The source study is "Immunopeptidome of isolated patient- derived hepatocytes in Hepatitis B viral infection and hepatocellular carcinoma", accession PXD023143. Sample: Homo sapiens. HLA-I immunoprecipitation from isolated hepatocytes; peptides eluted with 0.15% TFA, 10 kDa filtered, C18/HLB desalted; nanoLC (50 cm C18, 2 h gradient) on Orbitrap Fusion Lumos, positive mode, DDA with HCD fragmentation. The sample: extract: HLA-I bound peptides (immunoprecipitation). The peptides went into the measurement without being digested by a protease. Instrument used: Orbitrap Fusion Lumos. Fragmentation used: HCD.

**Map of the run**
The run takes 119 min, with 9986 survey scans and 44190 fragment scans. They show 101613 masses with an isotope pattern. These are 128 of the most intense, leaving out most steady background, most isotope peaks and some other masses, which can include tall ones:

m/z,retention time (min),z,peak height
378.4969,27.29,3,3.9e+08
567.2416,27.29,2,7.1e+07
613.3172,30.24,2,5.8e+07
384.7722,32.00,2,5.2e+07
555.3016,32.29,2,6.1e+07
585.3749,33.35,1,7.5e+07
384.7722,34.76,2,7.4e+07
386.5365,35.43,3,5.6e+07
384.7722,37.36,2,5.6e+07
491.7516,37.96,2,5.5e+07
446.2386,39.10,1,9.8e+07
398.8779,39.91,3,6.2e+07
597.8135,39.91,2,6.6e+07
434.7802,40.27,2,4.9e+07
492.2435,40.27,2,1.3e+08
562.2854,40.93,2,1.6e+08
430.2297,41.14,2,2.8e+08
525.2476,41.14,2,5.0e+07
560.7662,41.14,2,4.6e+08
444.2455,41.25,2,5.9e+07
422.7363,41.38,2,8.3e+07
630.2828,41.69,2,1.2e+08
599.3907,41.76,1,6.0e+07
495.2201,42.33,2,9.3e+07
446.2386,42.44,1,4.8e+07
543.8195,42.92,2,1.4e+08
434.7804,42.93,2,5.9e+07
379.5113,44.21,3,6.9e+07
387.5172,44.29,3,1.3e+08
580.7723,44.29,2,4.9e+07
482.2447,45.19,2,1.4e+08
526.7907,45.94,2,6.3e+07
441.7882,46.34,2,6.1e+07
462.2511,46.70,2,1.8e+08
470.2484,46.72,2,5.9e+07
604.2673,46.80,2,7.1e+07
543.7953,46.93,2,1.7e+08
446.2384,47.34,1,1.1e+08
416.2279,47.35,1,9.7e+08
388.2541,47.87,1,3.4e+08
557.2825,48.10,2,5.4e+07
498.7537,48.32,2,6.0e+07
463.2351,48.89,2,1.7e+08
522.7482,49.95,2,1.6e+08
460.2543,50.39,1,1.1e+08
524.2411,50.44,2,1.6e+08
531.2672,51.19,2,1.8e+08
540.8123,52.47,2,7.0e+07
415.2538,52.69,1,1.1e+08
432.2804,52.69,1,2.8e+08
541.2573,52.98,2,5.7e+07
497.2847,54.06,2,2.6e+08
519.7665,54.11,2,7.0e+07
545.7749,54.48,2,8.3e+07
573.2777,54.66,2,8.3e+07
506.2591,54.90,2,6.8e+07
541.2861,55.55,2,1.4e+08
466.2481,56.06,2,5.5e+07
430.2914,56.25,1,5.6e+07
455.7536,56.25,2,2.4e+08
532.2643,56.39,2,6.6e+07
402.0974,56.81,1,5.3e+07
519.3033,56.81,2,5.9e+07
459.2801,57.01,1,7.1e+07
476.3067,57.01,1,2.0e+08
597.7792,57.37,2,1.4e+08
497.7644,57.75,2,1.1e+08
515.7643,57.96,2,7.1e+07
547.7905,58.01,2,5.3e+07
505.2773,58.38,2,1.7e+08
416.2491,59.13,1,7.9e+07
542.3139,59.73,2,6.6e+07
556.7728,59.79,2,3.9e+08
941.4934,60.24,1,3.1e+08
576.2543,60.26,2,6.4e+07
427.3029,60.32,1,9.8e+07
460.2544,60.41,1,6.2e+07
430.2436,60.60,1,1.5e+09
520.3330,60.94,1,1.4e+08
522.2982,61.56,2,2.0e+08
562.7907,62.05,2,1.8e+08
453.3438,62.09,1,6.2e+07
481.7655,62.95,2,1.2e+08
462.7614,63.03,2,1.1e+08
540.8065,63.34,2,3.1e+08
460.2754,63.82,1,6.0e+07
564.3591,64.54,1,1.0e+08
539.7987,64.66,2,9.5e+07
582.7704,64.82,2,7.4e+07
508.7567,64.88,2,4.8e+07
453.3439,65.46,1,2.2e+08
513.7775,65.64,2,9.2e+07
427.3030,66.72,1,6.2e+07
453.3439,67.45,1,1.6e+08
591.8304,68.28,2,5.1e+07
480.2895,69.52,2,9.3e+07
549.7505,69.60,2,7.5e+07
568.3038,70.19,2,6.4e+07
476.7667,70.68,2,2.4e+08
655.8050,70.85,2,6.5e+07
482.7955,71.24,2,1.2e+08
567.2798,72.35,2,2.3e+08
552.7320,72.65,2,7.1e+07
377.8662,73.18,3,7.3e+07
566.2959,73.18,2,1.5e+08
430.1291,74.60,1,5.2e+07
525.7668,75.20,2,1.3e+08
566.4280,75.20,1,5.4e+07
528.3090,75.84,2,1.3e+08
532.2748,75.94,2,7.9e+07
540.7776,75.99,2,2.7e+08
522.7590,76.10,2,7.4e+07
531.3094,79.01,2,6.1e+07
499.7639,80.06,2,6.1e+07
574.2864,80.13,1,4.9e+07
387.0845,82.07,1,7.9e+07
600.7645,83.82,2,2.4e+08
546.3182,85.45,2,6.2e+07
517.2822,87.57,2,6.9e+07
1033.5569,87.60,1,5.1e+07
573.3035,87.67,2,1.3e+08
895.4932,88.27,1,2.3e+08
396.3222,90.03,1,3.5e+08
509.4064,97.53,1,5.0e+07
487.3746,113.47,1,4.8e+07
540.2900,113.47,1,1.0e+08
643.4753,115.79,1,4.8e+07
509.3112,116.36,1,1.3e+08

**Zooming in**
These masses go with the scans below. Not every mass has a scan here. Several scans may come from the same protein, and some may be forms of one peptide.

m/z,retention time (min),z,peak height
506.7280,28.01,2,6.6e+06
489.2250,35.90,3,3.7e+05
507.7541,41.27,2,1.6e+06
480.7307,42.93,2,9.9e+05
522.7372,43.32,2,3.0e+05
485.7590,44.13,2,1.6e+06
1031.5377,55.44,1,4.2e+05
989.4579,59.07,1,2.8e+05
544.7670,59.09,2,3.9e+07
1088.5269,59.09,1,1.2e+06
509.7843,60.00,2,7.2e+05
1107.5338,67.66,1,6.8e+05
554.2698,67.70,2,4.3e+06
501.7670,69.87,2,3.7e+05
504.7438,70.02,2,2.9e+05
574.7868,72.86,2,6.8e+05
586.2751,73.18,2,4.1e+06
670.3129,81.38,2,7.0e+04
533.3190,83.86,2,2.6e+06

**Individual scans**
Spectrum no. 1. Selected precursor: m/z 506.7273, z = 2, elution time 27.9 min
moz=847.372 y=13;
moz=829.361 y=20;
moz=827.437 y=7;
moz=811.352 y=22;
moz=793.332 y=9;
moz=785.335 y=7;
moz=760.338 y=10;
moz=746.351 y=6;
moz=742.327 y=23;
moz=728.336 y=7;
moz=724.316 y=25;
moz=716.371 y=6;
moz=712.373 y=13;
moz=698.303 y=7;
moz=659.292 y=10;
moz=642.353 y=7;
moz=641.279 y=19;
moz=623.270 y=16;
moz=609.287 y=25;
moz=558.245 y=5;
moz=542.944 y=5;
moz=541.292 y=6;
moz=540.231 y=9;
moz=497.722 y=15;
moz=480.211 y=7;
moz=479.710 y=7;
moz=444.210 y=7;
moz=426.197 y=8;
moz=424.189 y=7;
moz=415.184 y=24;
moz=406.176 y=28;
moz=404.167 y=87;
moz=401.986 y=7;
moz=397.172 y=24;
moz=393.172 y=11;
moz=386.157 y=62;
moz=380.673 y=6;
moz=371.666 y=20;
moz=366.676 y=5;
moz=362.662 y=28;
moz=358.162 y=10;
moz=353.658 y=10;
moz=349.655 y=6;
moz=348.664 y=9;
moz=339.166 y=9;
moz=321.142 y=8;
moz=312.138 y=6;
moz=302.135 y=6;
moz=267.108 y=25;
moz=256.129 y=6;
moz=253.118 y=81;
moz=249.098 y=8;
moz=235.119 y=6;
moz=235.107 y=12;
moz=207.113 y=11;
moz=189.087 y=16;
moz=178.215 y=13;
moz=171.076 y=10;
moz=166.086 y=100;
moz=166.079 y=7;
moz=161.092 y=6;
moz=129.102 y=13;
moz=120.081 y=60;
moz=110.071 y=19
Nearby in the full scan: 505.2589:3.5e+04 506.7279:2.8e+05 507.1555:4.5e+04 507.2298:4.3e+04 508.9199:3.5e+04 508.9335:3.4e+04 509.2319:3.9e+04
Fragment annotation:
166.086 → y1
253.118 → y2
609.287 → y6
746.351 → y7
267.108 → b2
404.167 → b3
558.245 → b5
659.292 → b6
760.338 → b7
380.673 → b7^2+
847.372 → b8
424.189 → b8^2+
235.107 → y2-H2O
728.336 → y7-H2O
249.098 → b2-H2O
386.157 → b3-H2O
540.231 → b5-H2O
641.279 → b6-H2O
321.142 → b6-H2O^2+
742.327 → b7-H2O
371.666 → b7-H2O^2+
829.361 → b8-H2O
415.184 → b8-H2O^2+
497.722 → precursor-H2O^2+
161.092 → TS-CO internal
171.076 → TS-H2O internal
189.087 → TS internal
235.119 → HP internal
256.129 → PGT internal
444.210 → PGTTS internal
110.071 → imm H
120.081 → imm F
Likeliest peptide: EHHPGTTSF
Confidence in the match: 99%
Could also be: none found
Protein: Sodium-coupled neutral amino acid transporter 4 (SLC38A4, Q969I6)

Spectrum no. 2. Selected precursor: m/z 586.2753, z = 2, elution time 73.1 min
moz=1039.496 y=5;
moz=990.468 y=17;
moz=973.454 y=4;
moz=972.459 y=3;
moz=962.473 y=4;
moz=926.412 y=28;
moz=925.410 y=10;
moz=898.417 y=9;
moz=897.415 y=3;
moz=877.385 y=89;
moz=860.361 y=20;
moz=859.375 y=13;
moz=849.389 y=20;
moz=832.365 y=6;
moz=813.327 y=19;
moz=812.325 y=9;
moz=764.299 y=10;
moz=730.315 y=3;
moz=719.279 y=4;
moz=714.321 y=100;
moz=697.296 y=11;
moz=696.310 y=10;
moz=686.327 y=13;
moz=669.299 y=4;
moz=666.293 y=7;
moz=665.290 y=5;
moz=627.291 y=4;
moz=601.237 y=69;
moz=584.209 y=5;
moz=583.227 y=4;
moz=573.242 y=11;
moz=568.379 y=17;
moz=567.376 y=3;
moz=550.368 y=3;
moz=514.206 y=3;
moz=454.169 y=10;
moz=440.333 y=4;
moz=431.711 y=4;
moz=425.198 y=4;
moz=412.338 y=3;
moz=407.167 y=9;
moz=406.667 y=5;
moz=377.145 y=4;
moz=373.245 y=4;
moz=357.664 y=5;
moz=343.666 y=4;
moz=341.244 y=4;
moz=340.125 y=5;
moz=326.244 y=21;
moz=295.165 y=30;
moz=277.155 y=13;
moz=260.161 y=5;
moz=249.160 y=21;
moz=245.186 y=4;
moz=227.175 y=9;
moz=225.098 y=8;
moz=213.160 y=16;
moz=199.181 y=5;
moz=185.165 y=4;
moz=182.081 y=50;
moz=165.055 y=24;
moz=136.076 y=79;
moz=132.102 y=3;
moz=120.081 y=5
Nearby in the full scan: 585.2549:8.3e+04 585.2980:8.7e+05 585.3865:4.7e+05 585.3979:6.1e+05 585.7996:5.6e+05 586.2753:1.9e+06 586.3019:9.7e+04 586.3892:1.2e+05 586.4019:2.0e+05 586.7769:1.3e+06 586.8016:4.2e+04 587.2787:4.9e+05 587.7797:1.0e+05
Fragment annotation:
182.081 → y1
295.165 → y2
225.098 → b2
340.125 → b3
454.169 → b4
601.237 → b5
714.321 → b6
357.664 → b6^2+
877.385 → b7
990.468 → b8
277.155 → y2-H2O
583.227 → b5-H2O
584.209 → b5-NH3
696.310 → b6-H2O
697.296 → b6-NH3
859.375 → b7-H2O
860.361 → b7-NH3
972.459 → b8-H2O
573.242 → a5
686.327 → a6
849.389 → a7
962.473 → a8
377.145 → DNF internal
514.206 → HDNF internal
120.081 → imm F
136.076 → imm Y
Likeliest peptide: SHDNFIYLY
Confidence in the match: 99%
Could also be: none found
Protein: Echinoderm microtubule-associated protein-like 4 (EML4, Q9HC35)

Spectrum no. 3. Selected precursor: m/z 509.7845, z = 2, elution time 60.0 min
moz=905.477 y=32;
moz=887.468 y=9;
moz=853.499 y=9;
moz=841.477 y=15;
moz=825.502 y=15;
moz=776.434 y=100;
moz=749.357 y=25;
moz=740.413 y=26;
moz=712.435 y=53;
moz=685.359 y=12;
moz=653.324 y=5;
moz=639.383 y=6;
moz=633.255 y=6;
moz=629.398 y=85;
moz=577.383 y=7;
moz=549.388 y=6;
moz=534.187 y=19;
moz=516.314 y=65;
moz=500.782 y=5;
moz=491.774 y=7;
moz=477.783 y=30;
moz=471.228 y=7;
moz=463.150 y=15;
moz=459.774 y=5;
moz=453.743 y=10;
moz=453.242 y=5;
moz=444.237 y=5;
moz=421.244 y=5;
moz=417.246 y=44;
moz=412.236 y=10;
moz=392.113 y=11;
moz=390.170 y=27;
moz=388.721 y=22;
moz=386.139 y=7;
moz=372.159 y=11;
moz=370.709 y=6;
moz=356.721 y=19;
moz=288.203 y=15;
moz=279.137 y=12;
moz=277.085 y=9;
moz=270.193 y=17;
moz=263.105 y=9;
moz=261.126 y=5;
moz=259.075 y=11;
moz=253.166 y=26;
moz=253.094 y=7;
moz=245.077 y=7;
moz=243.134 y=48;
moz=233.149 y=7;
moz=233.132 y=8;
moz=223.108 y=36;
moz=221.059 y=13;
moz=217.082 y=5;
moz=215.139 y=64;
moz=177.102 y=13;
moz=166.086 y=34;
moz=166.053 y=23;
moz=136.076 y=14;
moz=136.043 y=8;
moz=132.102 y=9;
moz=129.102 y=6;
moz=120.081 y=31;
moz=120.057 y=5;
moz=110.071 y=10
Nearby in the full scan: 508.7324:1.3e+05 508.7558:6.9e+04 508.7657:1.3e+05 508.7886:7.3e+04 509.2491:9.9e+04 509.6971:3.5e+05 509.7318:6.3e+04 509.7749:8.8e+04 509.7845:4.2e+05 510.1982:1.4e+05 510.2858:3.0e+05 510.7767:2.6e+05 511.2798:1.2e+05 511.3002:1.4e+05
Fragment annotation:
132.102 → y1
288.203 → y2
417.246 → y3
516.314 → y4
629.398 → y5
776.434 → y6
388.721 → y6^2+
905.477 → y7
453.242 → y7^2+
243.134 → b2
390.170 → b3
887.468 → b7
444.237 → b7^2+
270.193 → y2-H2O
712.435 → y6-CH4SO
356.721 → y6-CH4SO^2+
841.477 → y7-CH4SO
421.244 → y7-CH4SO^2+
372.159 → b3-H2O
215.139 → a2
477.783 → precursor-CH4SO^2+
500.782 → precursor-H2O^2+
233.132 → M(ox)L-CO internal
259.075 → EM(ox)-H2O internal
261.126 → M(ox)L internal
277.085 → EM(ox) internal
Likeliest peptide: LEM(ox)LVERL
Confidence in the match: 99%
Could also be: none found
Protein: 26S proteasome non-ATPase regulatory subunit 2 (PSMD2, Q13200)

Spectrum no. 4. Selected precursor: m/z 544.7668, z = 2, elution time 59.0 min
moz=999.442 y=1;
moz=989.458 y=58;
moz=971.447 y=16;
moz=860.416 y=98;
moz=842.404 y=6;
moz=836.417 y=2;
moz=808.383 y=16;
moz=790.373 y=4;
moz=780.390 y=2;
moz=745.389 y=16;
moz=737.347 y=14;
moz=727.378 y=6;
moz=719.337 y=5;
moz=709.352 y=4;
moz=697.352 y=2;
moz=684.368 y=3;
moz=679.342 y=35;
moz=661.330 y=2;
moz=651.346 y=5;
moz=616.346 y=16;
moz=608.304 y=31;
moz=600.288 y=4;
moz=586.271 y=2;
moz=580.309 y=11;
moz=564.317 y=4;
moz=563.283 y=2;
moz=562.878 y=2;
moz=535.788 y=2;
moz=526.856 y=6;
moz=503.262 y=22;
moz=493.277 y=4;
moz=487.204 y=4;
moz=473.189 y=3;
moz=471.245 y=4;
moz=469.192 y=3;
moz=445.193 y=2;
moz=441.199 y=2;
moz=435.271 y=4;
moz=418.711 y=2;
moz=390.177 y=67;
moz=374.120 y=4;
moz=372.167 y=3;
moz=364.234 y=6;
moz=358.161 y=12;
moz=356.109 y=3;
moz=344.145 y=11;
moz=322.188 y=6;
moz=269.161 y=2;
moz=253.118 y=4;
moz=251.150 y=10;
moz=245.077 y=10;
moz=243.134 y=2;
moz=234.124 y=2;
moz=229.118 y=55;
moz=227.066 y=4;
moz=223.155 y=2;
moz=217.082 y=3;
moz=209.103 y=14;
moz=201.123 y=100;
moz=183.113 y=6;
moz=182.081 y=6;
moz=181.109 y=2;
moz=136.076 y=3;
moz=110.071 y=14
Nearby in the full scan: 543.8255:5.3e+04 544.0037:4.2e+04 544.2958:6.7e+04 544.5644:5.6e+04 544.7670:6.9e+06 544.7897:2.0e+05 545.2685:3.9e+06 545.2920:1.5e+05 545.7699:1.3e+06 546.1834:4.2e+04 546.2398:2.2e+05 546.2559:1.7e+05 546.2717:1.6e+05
Fragment annotation:
182.081 → y1
253.118 → y2
390.177 → y3
503.262 → y4
616.346 → y5
745.389 → y6
860.416 → y7
989.458 → y8
229.118 → b2
344.145 → b3
473.189 → b4
586.271 → b5
836.417 → b7
418.711 → b7^2+
372.167 → y3-H2O
727.378 → y6-H2O
842.404 → y7-H2O
971.447 → y8-H2O
201.123 → a2
445.193 → a4
181.109 → HA-CO internal
209.103 → HA internal
217.082 → ED-CO internal
223.155 → LH-CO internal
227.066 → ED-H2O internal
243.134 → EL internal
245.077 → ED internal
251.150 → LH internal
322.188 → LHA internal
356.109 → EDE-H2O internal
358.161 → DEL internal
364.234 → LLH internal
374.120 → EDE internal
435.271 → LLHA internal
471.245 → DELL internal
487.204 → EDEL internal
493.277 → ELLH internal
110.071 → imm H
136.076 → imm Y
Likeliest peptide: VEDELLHAY
Confidence in the match: 99%
Could also be: none found
Protein: Sodium-coupled neutral amino acid transporter 4 (SLC38A4, Q969I6)

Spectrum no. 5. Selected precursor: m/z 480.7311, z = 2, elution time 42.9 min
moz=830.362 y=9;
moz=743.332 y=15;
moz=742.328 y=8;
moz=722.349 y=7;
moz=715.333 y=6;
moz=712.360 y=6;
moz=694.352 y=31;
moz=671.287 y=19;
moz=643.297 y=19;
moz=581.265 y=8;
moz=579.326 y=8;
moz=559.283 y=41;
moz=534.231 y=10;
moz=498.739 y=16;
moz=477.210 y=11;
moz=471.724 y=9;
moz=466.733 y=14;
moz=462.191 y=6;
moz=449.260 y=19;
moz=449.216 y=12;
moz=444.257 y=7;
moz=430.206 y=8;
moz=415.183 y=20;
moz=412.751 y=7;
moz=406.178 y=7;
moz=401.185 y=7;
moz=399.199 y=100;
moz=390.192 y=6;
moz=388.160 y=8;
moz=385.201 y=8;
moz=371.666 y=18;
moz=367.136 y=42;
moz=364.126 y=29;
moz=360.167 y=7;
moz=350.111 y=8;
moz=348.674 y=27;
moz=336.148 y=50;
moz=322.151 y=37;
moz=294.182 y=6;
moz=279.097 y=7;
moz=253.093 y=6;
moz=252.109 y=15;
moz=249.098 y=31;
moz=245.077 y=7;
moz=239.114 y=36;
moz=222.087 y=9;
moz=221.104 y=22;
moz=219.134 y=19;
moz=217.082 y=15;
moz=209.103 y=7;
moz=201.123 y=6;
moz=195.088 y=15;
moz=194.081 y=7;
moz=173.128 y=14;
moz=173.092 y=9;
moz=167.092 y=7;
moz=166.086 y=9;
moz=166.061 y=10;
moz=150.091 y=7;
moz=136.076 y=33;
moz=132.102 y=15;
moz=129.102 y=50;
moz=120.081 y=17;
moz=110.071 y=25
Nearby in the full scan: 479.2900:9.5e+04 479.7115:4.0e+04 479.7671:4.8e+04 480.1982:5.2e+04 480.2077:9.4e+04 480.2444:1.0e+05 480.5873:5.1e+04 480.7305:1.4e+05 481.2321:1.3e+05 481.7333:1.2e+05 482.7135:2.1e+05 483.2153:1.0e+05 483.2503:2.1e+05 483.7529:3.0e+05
Fragment annotation:
132.102 → y1
219.134 → y2
712.360 → y7
249.098 → b2
364.126 → b3
477.210 → b4
534.231 → b5
671.287 → b6
336.148 → b6^2+
742.328 → b7
371.666 → b7^2+
415.183 → b8^2+
201.123 → y2-H2O
579.326 → y6-H2O
694.352 → y7-H2O
406.178 → b8-H2O^2+
221.104 → a2
449.216 → a4
643.297 → a6
471.724 → precursor-H2O^2+
110.071 → imm H
Likeliest peptide: (pyro)-QHDLGHASI
Confidence in the match: 99%
Could also be: none found
Protein: Fatty acid desaturase 3 (FADS3, Q9Y5Q0)

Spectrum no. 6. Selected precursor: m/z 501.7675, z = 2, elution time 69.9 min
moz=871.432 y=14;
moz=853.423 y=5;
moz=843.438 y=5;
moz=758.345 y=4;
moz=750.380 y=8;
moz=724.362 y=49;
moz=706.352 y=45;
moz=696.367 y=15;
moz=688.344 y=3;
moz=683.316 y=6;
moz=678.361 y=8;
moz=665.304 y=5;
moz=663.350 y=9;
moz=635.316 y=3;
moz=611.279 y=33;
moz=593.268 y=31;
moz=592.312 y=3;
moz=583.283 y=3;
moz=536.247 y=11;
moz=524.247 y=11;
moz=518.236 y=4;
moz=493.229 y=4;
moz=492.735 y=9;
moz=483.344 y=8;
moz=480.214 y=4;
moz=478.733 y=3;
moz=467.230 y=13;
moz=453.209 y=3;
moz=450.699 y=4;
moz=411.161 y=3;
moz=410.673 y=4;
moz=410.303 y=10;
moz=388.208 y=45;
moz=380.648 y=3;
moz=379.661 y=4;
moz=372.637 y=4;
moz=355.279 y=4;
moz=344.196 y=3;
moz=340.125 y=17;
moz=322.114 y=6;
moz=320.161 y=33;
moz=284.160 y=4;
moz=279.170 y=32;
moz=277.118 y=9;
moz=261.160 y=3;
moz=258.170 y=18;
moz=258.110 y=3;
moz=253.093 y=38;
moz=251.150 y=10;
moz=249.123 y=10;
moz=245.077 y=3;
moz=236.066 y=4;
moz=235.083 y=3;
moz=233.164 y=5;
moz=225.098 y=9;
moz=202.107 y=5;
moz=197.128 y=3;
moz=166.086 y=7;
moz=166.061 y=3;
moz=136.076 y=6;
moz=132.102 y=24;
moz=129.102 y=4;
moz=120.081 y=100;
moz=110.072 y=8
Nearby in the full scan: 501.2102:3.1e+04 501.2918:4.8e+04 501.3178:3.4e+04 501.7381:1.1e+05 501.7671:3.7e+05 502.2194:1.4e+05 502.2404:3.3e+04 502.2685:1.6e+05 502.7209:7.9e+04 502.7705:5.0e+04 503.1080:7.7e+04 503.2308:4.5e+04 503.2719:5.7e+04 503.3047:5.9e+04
Fragment annotation:
132.102 → y1
279.170 → y2
251.150 → b2
453.209 → b4
524.247 → b5
611.279 → b6
724.362 → b7
871.432 → b8
261.160 → y2-H2O
593.268 → b6-H2O
706.352 → b7-H2O
853.423 → b8-H2O
583.283 → a6
696.367 → a7
843.438 → a8
225.098 → HS internal
322.114 → HSD-H2O internal
340.125 → HSD internal
411.161 → HSDA internal
110.072 → imm H
120.081 → imm F
Likeliest peptide: IHSDASLFL
Confidence in the match: 99%
Could also be: none found
Protein: Rapamycin-insensitive companion of mTOR (RICTOR, Q6R327)

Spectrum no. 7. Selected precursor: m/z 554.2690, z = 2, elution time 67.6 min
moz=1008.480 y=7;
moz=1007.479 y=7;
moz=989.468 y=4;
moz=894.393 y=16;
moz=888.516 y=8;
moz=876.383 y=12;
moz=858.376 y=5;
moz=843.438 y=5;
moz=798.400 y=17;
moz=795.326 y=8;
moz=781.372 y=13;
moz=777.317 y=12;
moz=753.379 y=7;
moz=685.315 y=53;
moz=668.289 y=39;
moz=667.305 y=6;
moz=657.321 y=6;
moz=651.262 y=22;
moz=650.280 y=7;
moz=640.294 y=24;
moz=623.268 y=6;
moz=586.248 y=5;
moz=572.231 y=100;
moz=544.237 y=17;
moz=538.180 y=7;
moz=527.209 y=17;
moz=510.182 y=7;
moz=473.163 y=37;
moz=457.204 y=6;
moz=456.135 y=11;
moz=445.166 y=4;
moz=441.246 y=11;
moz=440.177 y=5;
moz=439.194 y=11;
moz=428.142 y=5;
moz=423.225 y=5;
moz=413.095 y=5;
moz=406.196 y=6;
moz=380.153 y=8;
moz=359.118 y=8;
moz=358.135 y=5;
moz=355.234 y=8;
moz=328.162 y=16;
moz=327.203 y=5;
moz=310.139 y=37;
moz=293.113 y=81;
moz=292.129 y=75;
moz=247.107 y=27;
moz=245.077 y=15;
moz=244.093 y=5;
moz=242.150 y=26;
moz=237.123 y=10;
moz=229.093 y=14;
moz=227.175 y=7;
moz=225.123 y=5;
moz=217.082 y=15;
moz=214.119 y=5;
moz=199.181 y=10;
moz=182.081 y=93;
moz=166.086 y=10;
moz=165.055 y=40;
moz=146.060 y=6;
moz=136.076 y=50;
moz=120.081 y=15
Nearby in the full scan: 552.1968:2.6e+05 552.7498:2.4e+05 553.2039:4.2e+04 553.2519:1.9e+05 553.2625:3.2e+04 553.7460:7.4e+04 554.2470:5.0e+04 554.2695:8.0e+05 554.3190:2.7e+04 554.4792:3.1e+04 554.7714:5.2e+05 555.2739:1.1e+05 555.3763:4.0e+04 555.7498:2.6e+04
Fragment annotation:
182.081 → y1
310.139 → y2
423.225 → y3
245.077 → b2
359.118 → b3
473.163 → b4
572.231 → b5
685.315 → b6
798.400 → b7
292.129 → y2-H2O
293.113 → y2-NH3
406.196 → y3-NH3
456.135 → b4-NH3
667.305 → b6-H2O
668.289 → b6-NH3
781.372 → b7-NH3
217.082 → a2
445.166 → a4
544.237 → a5
657.321 → a6
199.181 → LI-CO internal
214.119 → NV internal
227.175 → LI internal
229.093 → NN internal
242.150 → IQ internal
244.093 → EN internal
327.203 → NVL internal
328.162 → NNV internal
355.234 → LIQ internal
358.135 → ENN internal
441.246 → NNVL internal
457.204 → ENNV internal
136.076 → imm Y
Likeliest peptide: DENNVLIQY
Confidence in the match: 99%
Could also be: none found
Protein: Exocyst complex component 5 (EXOC5, O00471)

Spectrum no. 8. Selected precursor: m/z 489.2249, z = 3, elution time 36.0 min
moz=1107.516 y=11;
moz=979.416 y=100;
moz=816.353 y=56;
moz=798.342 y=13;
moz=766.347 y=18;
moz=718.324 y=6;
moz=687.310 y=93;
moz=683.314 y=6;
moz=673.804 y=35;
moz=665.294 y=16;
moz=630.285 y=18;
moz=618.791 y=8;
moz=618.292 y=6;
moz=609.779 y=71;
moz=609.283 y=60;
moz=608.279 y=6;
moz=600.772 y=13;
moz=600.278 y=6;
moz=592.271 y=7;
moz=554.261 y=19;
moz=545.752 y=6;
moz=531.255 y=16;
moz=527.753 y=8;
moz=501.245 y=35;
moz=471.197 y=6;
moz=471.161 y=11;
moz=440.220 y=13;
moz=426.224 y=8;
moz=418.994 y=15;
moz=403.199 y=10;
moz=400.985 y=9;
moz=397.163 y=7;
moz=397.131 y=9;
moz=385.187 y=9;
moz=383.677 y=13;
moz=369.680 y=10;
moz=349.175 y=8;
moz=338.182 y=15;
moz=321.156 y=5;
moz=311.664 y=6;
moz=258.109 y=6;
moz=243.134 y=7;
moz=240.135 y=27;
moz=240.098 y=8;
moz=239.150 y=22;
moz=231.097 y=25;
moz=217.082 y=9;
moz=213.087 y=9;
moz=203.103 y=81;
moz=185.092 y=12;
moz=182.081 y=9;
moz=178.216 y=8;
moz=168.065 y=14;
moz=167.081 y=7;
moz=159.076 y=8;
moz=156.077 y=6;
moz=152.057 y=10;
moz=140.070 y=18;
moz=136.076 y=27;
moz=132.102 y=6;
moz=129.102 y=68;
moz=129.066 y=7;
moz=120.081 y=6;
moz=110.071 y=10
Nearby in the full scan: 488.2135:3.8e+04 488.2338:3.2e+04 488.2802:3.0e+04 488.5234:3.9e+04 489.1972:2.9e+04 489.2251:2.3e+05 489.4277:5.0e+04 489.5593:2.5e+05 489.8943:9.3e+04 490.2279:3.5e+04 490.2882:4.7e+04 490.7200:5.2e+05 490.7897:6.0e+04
Fragment annotation:
182.081 → y1
338.182 → y2
501.245 → y3
630.285 → y4
687.310 → y5
816.353 → y6
979.416 → y7
1107.516 → y8
554.261 → y8^2+
618.292 → y9^2+
231.097 → b2
321.156 → y2-NH3
798.342 → y6-H2O
609.283 → y9-H2O^2+
609.779 → y9-NH3^2+
673.804 → y10-H2O^2+
213.087 → b2-H2O
203.103 → a2
240.098 → EQ-H2O internal
258.109 → EQ internal
136.076 → imm Y
618.791 → y9^2+ 13C
Likeliest peptide: TEQKYEGEYRY
Confidence in the match: 99%
Could also be: none found
Protein: ATP-binding cassette sub-family D member 3 (ABCD3, P28288)

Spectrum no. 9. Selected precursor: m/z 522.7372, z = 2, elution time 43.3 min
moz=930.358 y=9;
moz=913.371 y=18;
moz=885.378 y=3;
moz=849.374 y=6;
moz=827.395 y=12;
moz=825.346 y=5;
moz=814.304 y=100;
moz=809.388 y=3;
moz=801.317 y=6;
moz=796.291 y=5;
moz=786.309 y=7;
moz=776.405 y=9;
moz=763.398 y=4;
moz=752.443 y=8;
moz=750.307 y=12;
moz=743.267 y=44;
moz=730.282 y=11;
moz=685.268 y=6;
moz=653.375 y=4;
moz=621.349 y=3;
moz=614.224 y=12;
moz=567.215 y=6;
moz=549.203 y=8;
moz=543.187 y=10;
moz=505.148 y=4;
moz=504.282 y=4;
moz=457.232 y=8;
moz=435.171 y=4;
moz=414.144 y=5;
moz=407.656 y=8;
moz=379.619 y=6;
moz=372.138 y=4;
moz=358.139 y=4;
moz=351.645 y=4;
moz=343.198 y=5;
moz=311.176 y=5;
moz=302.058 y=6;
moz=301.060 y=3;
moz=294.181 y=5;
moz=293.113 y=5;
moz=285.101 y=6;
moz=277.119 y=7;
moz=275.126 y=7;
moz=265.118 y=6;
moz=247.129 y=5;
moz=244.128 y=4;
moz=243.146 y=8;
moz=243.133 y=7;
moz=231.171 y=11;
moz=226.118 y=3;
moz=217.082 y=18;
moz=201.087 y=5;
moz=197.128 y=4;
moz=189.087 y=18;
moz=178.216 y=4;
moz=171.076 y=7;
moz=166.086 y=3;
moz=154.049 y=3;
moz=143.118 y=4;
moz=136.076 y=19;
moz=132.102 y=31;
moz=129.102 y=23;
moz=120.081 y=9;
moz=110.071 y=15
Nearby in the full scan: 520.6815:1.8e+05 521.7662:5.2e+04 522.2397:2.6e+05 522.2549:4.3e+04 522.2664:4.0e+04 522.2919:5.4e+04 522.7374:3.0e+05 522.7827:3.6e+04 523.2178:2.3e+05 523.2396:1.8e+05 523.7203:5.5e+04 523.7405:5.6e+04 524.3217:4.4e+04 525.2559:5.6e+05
Fragment annotation:
132.102 → y1
231.171 → y2
285.101 → b2
414.144 → b3
543.187 → b4
614.224 → b5
743.267 → b6
372.138 → b6^2+
814.304 → b7
407.656 → b7^2+
913.371 → b8
750.307 → b7-CH4SO
796.291 → b7-H2O
849.374 → b8-CH4SO
786.309 → a7
885.378 → a8
201.087 → EA internal
110.071 → imm H
Likeliest peptide: M(ox)HEEAEAVL
Confidence in the match: 99%
Could also be: none found
Protein: Rapamycin-insensitive companion of mTOR (RICTOR, Q6R327)

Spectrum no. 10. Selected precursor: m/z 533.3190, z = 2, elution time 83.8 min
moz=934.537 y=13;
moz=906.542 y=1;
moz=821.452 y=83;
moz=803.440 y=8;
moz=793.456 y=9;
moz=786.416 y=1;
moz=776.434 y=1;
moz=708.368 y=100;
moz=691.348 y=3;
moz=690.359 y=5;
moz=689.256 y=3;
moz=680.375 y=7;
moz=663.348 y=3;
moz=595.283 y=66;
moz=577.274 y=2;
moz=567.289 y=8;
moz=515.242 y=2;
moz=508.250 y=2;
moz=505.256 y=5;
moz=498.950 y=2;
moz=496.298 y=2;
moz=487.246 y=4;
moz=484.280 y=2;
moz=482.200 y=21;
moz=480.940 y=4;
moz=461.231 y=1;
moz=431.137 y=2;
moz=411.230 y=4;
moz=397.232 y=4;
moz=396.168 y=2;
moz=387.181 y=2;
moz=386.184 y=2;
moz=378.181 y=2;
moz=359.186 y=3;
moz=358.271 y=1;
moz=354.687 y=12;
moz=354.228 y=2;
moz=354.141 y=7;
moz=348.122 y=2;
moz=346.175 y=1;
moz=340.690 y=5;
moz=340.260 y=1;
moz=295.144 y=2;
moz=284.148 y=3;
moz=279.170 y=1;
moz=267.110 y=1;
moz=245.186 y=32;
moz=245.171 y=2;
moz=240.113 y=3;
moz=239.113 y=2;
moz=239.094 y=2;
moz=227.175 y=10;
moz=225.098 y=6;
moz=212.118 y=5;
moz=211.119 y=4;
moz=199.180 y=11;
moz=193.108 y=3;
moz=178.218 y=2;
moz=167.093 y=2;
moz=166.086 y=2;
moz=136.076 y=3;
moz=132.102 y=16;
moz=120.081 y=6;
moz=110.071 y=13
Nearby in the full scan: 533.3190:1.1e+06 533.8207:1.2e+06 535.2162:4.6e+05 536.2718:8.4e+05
Fragment annotation:
132.102 → y1
245.186 → y2
358.271 → y3
225.098 → b2
354.141 → b3
482.200 → b4
595.283 → b5
708.368 → b6
354.687 → b6^2+
821.452 → b7
411.230 → b7^2+
934.537 → b8
227.175 → y2-H2O
340.260 → y3-H2O
577.274 → b5-H2O
690.359 → b6-H2O
691.348 → b6-NH3
346.175 → b6-NH3^2+
803.440 → b7-H2O
567.289 → a5
680.375 → a6
793.456 → a7
906.542 → a8
239.113 → HE-CO internal
267.110 → HE internal
484.280 → EQII internal
508.250 → HEQI internal
110.071 → imm H
Likeliest peptide: SHEQIILLL
Confidence in the match: 99%
Could also be: none found
Protein: Zinc finger FYVE domain-containing protein 16 (ZFYVE16, Q7Z3T8)

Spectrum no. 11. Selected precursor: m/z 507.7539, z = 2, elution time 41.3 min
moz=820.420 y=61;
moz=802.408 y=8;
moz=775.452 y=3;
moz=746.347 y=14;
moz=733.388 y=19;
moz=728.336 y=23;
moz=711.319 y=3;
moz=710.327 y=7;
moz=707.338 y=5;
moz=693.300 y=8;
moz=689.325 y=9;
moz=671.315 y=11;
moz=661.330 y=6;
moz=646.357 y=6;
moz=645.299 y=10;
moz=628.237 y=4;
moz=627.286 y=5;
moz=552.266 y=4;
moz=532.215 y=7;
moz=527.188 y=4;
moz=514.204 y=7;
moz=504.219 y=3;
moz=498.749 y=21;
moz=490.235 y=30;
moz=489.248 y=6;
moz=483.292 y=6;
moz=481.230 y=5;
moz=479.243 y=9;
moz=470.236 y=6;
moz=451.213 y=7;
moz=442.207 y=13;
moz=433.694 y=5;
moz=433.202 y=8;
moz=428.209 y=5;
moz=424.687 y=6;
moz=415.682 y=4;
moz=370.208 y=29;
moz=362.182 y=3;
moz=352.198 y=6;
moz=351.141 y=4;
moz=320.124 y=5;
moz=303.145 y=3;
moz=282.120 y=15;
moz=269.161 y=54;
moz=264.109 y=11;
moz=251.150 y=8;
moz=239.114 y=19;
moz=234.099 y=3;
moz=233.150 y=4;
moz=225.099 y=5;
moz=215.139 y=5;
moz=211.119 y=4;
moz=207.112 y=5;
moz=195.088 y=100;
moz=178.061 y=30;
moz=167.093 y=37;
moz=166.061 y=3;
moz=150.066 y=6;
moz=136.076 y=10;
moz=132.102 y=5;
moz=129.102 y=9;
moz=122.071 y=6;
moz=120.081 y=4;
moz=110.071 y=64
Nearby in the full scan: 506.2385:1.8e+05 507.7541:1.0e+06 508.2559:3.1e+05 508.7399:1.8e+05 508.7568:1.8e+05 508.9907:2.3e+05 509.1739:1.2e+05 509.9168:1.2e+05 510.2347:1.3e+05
Fragment annotation:
132.102 → y1
269.161 → y2
370.208 → y3
483.292 → y4
646.357 → y5
733.388 → y6
820.420 → y7
479.243 → y8^2+
195.088 → b2
282.120 → b3
532.215 → b5
645.299 → b6
746.347 → b7
442.207 → b8^2+
251.150 → y2-H2O
352.198 → y3-H2O
802.408 → y7-H2O
470.236 → y8-H2O^2+
264.109 → b3-H2O
351.141 → b4-H2O
514.204 → b5-H2O
627.286 → b6-H2O
728.336 → b7-H2O
433.202 → b8-H2O^2+
167.093 → a2
504.219 → a5
498.749 → precursor-H2O^2+
211.119 → TH-CO internal
215.139 → IT internal
225.099 → HS internal
239.114 → TH internal
110.071 → imm H
136.076 → imm Y
Likeliest peptide: GHSSYITHL
Confidence in the match: 99%
Could also be: none found
Protein: Echinoderm microtubule-associated protein-like 4 (EML4, Q9HC35)

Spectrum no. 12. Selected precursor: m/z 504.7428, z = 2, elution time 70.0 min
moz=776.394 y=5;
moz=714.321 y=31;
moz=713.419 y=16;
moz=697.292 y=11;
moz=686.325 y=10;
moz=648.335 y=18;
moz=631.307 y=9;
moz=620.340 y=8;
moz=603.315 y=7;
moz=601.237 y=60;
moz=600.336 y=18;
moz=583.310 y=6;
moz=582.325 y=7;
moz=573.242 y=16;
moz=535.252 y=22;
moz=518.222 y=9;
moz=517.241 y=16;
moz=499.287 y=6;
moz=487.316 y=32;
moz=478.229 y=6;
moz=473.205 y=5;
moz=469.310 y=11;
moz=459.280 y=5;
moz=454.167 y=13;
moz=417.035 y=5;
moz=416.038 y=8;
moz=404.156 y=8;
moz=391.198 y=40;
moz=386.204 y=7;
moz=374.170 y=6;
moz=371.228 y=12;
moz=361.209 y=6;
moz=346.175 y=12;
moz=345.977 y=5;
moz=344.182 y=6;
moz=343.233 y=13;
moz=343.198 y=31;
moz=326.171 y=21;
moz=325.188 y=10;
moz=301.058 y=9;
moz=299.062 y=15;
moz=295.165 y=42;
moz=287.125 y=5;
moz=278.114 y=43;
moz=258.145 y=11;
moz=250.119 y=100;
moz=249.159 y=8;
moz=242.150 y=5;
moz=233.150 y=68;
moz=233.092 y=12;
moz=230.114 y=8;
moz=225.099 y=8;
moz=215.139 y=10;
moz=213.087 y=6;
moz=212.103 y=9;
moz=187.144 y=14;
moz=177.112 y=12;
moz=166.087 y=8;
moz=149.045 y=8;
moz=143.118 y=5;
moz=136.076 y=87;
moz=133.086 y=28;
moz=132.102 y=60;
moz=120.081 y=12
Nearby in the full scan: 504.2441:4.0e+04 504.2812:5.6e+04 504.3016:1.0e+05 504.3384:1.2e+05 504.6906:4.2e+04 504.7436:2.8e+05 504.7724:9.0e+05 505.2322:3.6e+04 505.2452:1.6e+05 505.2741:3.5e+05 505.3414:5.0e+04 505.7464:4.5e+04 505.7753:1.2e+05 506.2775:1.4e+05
Against scan 2, this peptide measures about 163.07 Da lighter. Shared peaks include that scan's b2, b4, b5 and b6. Shifted by that mass: scan 2's y2 to 132.102 (y1 here).
Fragment annotation:
132.102 → y1
295.165 → y2
225.099 → b2
454.167 → b4
601.237 → b5
714.321 → b6
697.292 → b6-NH3
573.242 → a5
686.325 → a6
120.081 → imm F
136.076 → imm Y
Likeliest peptide: SHDNFIYL
Confidence in the match: 99%
Could also be: none found
Protein: Echinoderm microtubule-associated protein-like 4 (EML4, Q9HC35)
Further peaks fit a co-eluting peptide: NYISGIQTI (2+), giving y2 233.150, b2 278.114, y3 361.209, b3 391.198, b4 478.229, b5 535.252, b6 648.335, b7 776.394

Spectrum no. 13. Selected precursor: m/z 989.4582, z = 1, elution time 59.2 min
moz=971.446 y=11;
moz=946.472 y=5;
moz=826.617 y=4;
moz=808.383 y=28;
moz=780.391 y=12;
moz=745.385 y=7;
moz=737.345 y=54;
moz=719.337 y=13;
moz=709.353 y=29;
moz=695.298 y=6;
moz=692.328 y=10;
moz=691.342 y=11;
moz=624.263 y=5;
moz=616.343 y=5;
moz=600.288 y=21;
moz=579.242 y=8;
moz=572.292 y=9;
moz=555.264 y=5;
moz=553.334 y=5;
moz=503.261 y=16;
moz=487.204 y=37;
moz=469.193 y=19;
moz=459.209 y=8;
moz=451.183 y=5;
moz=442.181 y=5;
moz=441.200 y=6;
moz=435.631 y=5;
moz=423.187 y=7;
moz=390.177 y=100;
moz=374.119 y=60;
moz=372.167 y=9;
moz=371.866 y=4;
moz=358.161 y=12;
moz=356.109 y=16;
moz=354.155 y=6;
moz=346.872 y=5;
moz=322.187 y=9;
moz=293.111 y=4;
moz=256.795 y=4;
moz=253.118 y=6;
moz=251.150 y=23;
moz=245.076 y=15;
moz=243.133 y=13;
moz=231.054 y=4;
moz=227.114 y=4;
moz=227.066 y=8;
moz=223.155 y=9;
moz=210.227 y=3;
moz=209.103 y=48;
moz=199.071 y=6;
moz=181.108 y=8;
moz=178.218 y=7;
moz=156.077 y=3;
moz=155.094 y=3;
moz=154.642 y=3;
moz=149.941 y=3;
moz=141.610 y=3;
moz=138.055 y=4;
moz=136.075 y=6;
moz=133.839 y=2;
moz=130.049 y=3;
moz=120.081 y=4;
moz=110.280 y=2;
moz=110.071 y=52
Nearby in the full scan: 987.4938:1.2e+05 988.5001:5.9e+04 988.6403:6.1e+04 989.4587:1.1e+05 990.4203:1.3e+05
Relative to scan 4, this peptide measures about 99.07 Da lighter. Recurring here: that scan's y2, y3, y4, y5 and y6. Shifted by that mass: that scan's b3 to 245.076 (b2 here), b4 to 374.119 (b3 here), b5 to 487.204 (b4 here), b7 to 737.345 (b6 here).
Fragment annotation:
253.118 → y2
390.177 → y3
503.261 → y4
616.343 → y5
745.385 → y6
245.076 → b2
374.119 → b3
487.204 → b4
600.288 → b5
737.345 → b6
808.383 → b7
372.167 → y3-H2O
469.193 → b4-H2O
719.337 → b6-H2O
459.209 → a4
572.292 → a5
709.353 → a6
780.391 → a7
971.446 → precursor-H2O
181.108 → HA-CO internal
209.103 → HA internal
223.155 → LH-CO internal
243.133 → EL internal
251.150 → LH internal
322.187 → LHA internal
358.161 → DEL internal
110.071 → imm H
136.075 → imm Y
Likeliest peptide: EDELLHAY
Confidence in the match: 99%
Could also be: none found
Protein: Sodium-coupled neutral amino acid transporter 4 (SLC38A4, Q969I6)

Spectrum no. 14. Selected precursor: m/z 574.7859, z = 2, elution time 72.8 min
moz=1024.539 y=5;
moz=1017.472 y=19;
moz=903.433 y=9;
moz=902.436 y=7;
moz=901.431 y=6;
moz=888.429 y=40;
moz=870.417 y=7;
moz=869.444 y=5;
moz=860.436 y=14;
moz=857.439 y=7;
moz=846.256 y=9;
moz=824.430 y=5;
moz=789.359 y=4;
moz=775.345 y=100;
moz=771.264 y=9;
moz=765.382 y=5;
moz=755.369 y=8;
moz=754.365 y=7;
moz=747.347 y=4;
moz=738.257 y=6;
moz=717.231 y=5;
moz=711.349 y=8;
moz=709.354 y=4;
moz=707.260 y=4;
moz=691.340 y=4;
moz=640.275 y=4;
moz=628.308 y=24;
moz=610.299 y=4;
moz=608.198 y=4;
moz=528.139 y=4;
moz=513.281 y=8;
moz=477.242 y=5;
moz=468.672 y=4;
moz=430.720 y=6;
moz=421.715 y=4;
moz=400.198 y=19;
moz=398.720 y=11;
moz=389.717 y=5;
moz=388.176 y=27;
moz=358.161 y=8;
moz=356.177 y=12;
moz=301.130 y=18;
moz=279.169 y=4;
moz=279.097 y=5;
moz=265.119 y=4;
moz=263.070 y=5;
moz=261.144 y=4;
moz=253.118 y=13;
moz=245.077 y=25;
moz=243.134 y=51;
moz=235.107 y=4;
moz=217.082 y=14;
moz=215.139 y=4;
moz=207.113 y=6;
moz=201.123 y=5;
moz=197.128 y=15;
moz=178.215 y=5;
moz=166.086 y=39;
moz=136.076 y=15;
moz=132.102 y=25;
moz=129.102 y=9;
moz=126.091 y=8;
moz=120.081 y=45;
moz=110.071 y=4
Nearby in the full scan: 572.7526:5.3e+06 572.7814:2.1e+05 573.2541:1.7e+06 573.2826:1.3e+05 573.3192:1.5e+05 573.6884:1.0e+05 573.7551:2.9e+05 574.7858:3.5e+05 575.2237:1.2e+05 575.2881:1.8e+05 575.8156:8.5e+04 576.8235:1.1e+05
Fragment annotation:
132.102 → y1
261.144 → y2
301.130 → b2
400.198 → b3
513.281 → b4
628.308 → b5
775.345 → b6
388.176 → b6^2+
888.429 → b7
1017.472 → b8
243.134 → y2-H2O
610.299 → b5-H2O
711.349 → b6-CH4SO
824.430 → b7-CH4SO
870.417 → b7-H2O
747.347 → a6
860.436 → a7
263.070 → DM(ox) internal
110.071 → imm H
136.076 → imm Y
Likeliest peptide: YHVLDM(ox)IEL
Confidence in the match: 99%
Could also be: none found
Protein: Ribosome production factor 2 homolog (RPF2, Q9H7B2)

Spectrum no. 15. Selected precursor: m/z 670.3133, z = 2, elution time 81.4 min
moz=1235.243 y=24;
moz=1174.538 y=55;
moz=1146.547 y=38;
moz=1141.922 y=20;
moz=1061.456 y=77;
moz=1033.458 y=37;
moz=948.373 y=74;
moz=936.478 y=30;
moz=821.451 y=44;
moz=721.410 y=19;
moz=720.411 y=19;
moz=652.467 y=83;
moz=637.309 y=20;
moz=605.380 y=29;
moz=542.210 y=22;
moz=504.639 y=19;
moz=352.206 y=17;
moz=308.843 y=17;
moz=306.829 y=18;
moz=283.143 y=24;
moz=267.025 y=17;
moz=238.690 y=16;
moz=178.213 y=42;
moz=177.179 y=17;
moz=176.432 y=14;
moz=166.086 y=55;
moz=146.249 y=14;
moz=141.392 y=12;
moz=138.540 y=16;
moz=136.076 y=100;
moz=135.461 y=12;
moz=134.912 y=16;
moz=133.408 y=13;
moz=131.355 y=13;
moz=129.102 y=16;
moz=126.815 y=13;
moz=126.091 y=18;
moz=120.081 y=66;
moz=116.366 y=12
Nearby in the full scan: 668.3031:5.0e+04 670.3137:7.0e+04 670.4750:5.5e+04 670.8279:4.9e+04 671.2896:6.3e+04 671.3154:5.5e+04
Fragment annotation:
166.086 → y1
605.380 → y5
720.411 → y6
821.451 → y7
936.478 → y8
948.373 → b8
1061.456 → b9
1174.538 → b10
1033.458 → a9
1146.547 → a10
120.081 → imm F
136.076 → imm Y
Likeliest peptide: (pyro)-QEYDTDGRLIF
Confidence in the match: 99%
Could also be: none found
Protein: Histone-lysine N-methyltransferase SETD7 (SETD7, Q8WTS6)

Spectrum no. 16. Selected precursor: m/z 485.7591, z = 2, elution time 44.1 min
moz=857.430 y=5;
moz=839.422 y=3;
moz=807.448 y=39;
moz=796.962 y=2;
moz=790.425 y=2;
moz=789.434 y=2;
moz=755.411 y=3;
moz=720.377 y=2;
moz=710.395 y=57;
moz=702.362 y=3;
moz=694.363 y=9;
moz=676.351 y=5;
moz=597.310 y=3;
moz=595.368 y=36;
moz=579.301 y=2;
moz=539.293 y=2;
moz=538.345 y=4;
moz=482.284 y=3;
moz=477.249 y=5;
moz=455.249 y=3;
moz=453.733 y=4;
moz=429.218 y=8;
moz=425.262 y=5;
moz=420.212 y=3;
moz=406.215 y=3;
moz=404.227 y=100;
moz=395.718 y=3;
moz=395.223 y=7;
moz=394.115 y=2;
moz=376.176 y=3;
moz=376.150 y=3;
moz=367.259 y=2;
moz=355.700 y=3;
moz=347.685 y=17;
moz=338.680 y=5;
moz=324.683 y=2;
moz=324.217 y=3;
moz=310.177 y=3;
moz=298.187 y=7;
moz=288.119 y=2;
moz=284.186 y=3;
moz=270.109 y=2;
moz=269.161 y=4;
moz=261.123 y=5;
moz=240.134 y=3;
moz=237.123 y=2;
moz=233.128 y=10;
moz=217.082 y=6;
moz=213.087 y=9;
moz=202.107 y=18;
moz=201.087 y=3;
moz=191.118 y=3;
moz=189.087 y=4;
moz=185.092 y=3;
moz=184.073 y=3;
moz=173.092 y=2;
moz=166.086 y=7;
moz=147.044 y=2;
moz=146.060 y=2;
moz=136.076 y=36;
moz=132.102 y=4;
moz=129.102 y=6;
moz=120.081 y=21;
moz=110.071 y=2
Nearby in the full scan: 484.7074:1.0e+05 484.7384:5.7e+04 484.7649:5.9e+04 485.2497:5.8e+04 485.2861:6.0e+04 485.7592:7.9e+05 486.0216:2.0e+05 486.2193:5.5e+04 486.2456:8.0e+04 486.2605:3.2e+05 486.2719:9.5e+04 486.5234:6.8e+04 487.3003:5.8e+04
Fragment annotation:
132.102 → y1
269.161 → y2
425.262 → y3
538.345 → y4
595.368 → y5
298.187 → y5^2+
710.395 → y6
355.700 → y6^2+
807.448 → y7
404.227 → y7^2+
261.123 → b2
376.150 → b3
702.362 → b6
839.422 → b7
420.212 → b7^2+
789.434 → y7-H2O
790.425 → y7-NH3
395.223 → y7-H2O^2+
395.718 → y7-NH3^2+
233.128 → a2
477.249 → precursor-NH3^2+
185.092 → PD-CO internal
213.087 → PD internal
270.109 → PDG internal
539.293 → PDGIR internal
676.351 → PDGIRH internal
110.071 → imm H
136.076 → imm Y
Likeliest peptide: YPDGIRHI
Confidence in the match: 99%
Could also be: none found
Protein: Splicing factor 3B subunit 3 (SF3B3, Q15393)

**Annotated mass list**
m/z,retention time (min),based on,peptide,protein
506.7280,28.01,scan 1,EHHPGTTSF,SLC38A4
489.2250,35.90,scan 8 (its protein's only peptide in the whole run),TEQKYEGEYRY,ABCD3 (rests on one peptide)
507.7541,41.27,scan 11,GHSSYITHL,EML4
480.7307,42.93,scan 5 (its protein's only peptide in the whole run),(pyro)-QHDLGHASI,FADS3 (rests on one peptide)
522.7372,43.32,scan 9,M(ox)HEEAEAVL,RICTOR
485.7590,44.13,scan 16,YPDGIRHI,SF3B3
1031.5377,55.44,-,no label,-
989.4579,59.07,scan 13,EDELLHAY,SLC38A4
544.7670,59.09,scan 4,VEDELLHAY,SLC38A4
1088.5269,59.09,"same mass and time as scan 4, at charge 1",VEDELLHAY,SLC38A4
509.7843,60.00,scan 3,LEM(ox)LVERL,PSMD2
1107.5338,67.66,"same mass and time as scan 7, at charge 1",DENNVLIQY,EXOC5
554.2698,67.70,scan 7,DENNVLIQY,EXOC5
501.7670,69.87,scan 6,IHSDASLFL,RICTOR
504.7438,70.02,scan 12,SHDNFIYL,EML4
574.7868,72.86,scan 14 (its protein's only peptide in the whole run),YHVLDM(ox)IEL,RPF2 (rests on one peptide)
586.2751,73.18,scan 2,SHDNFIYLY,EML4
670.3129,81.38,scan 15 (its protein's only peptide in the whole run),(pyro)-QEYDTDGRLIF,SETD7 (rests on one peptide)
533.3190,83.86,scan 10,SHEQIILLL,ZFYVE16

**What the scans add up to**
- Scans 1, 4 and 13: 3 peptides of Sodium-coupled neutral amino acid transporter 4 (SLC38A4, Q969I6). These scans cover residues 69-77 and 394-402 of its 547 residues.
- Scans 2, 11 and 12: 3 peptides of Echinoderm microtubule-associated protein-like 4 (EML4, Q9HC35). These scans cover residues 694-702 and 719-727 of its 981 residues.
- Scans 6 and 9: 2 peptides of Rapamycin-insensitive companion of mTOR (RICTOR, Q6R327). These scans cover residues 1496-1504 and 1685-1693 of its 1708 residues.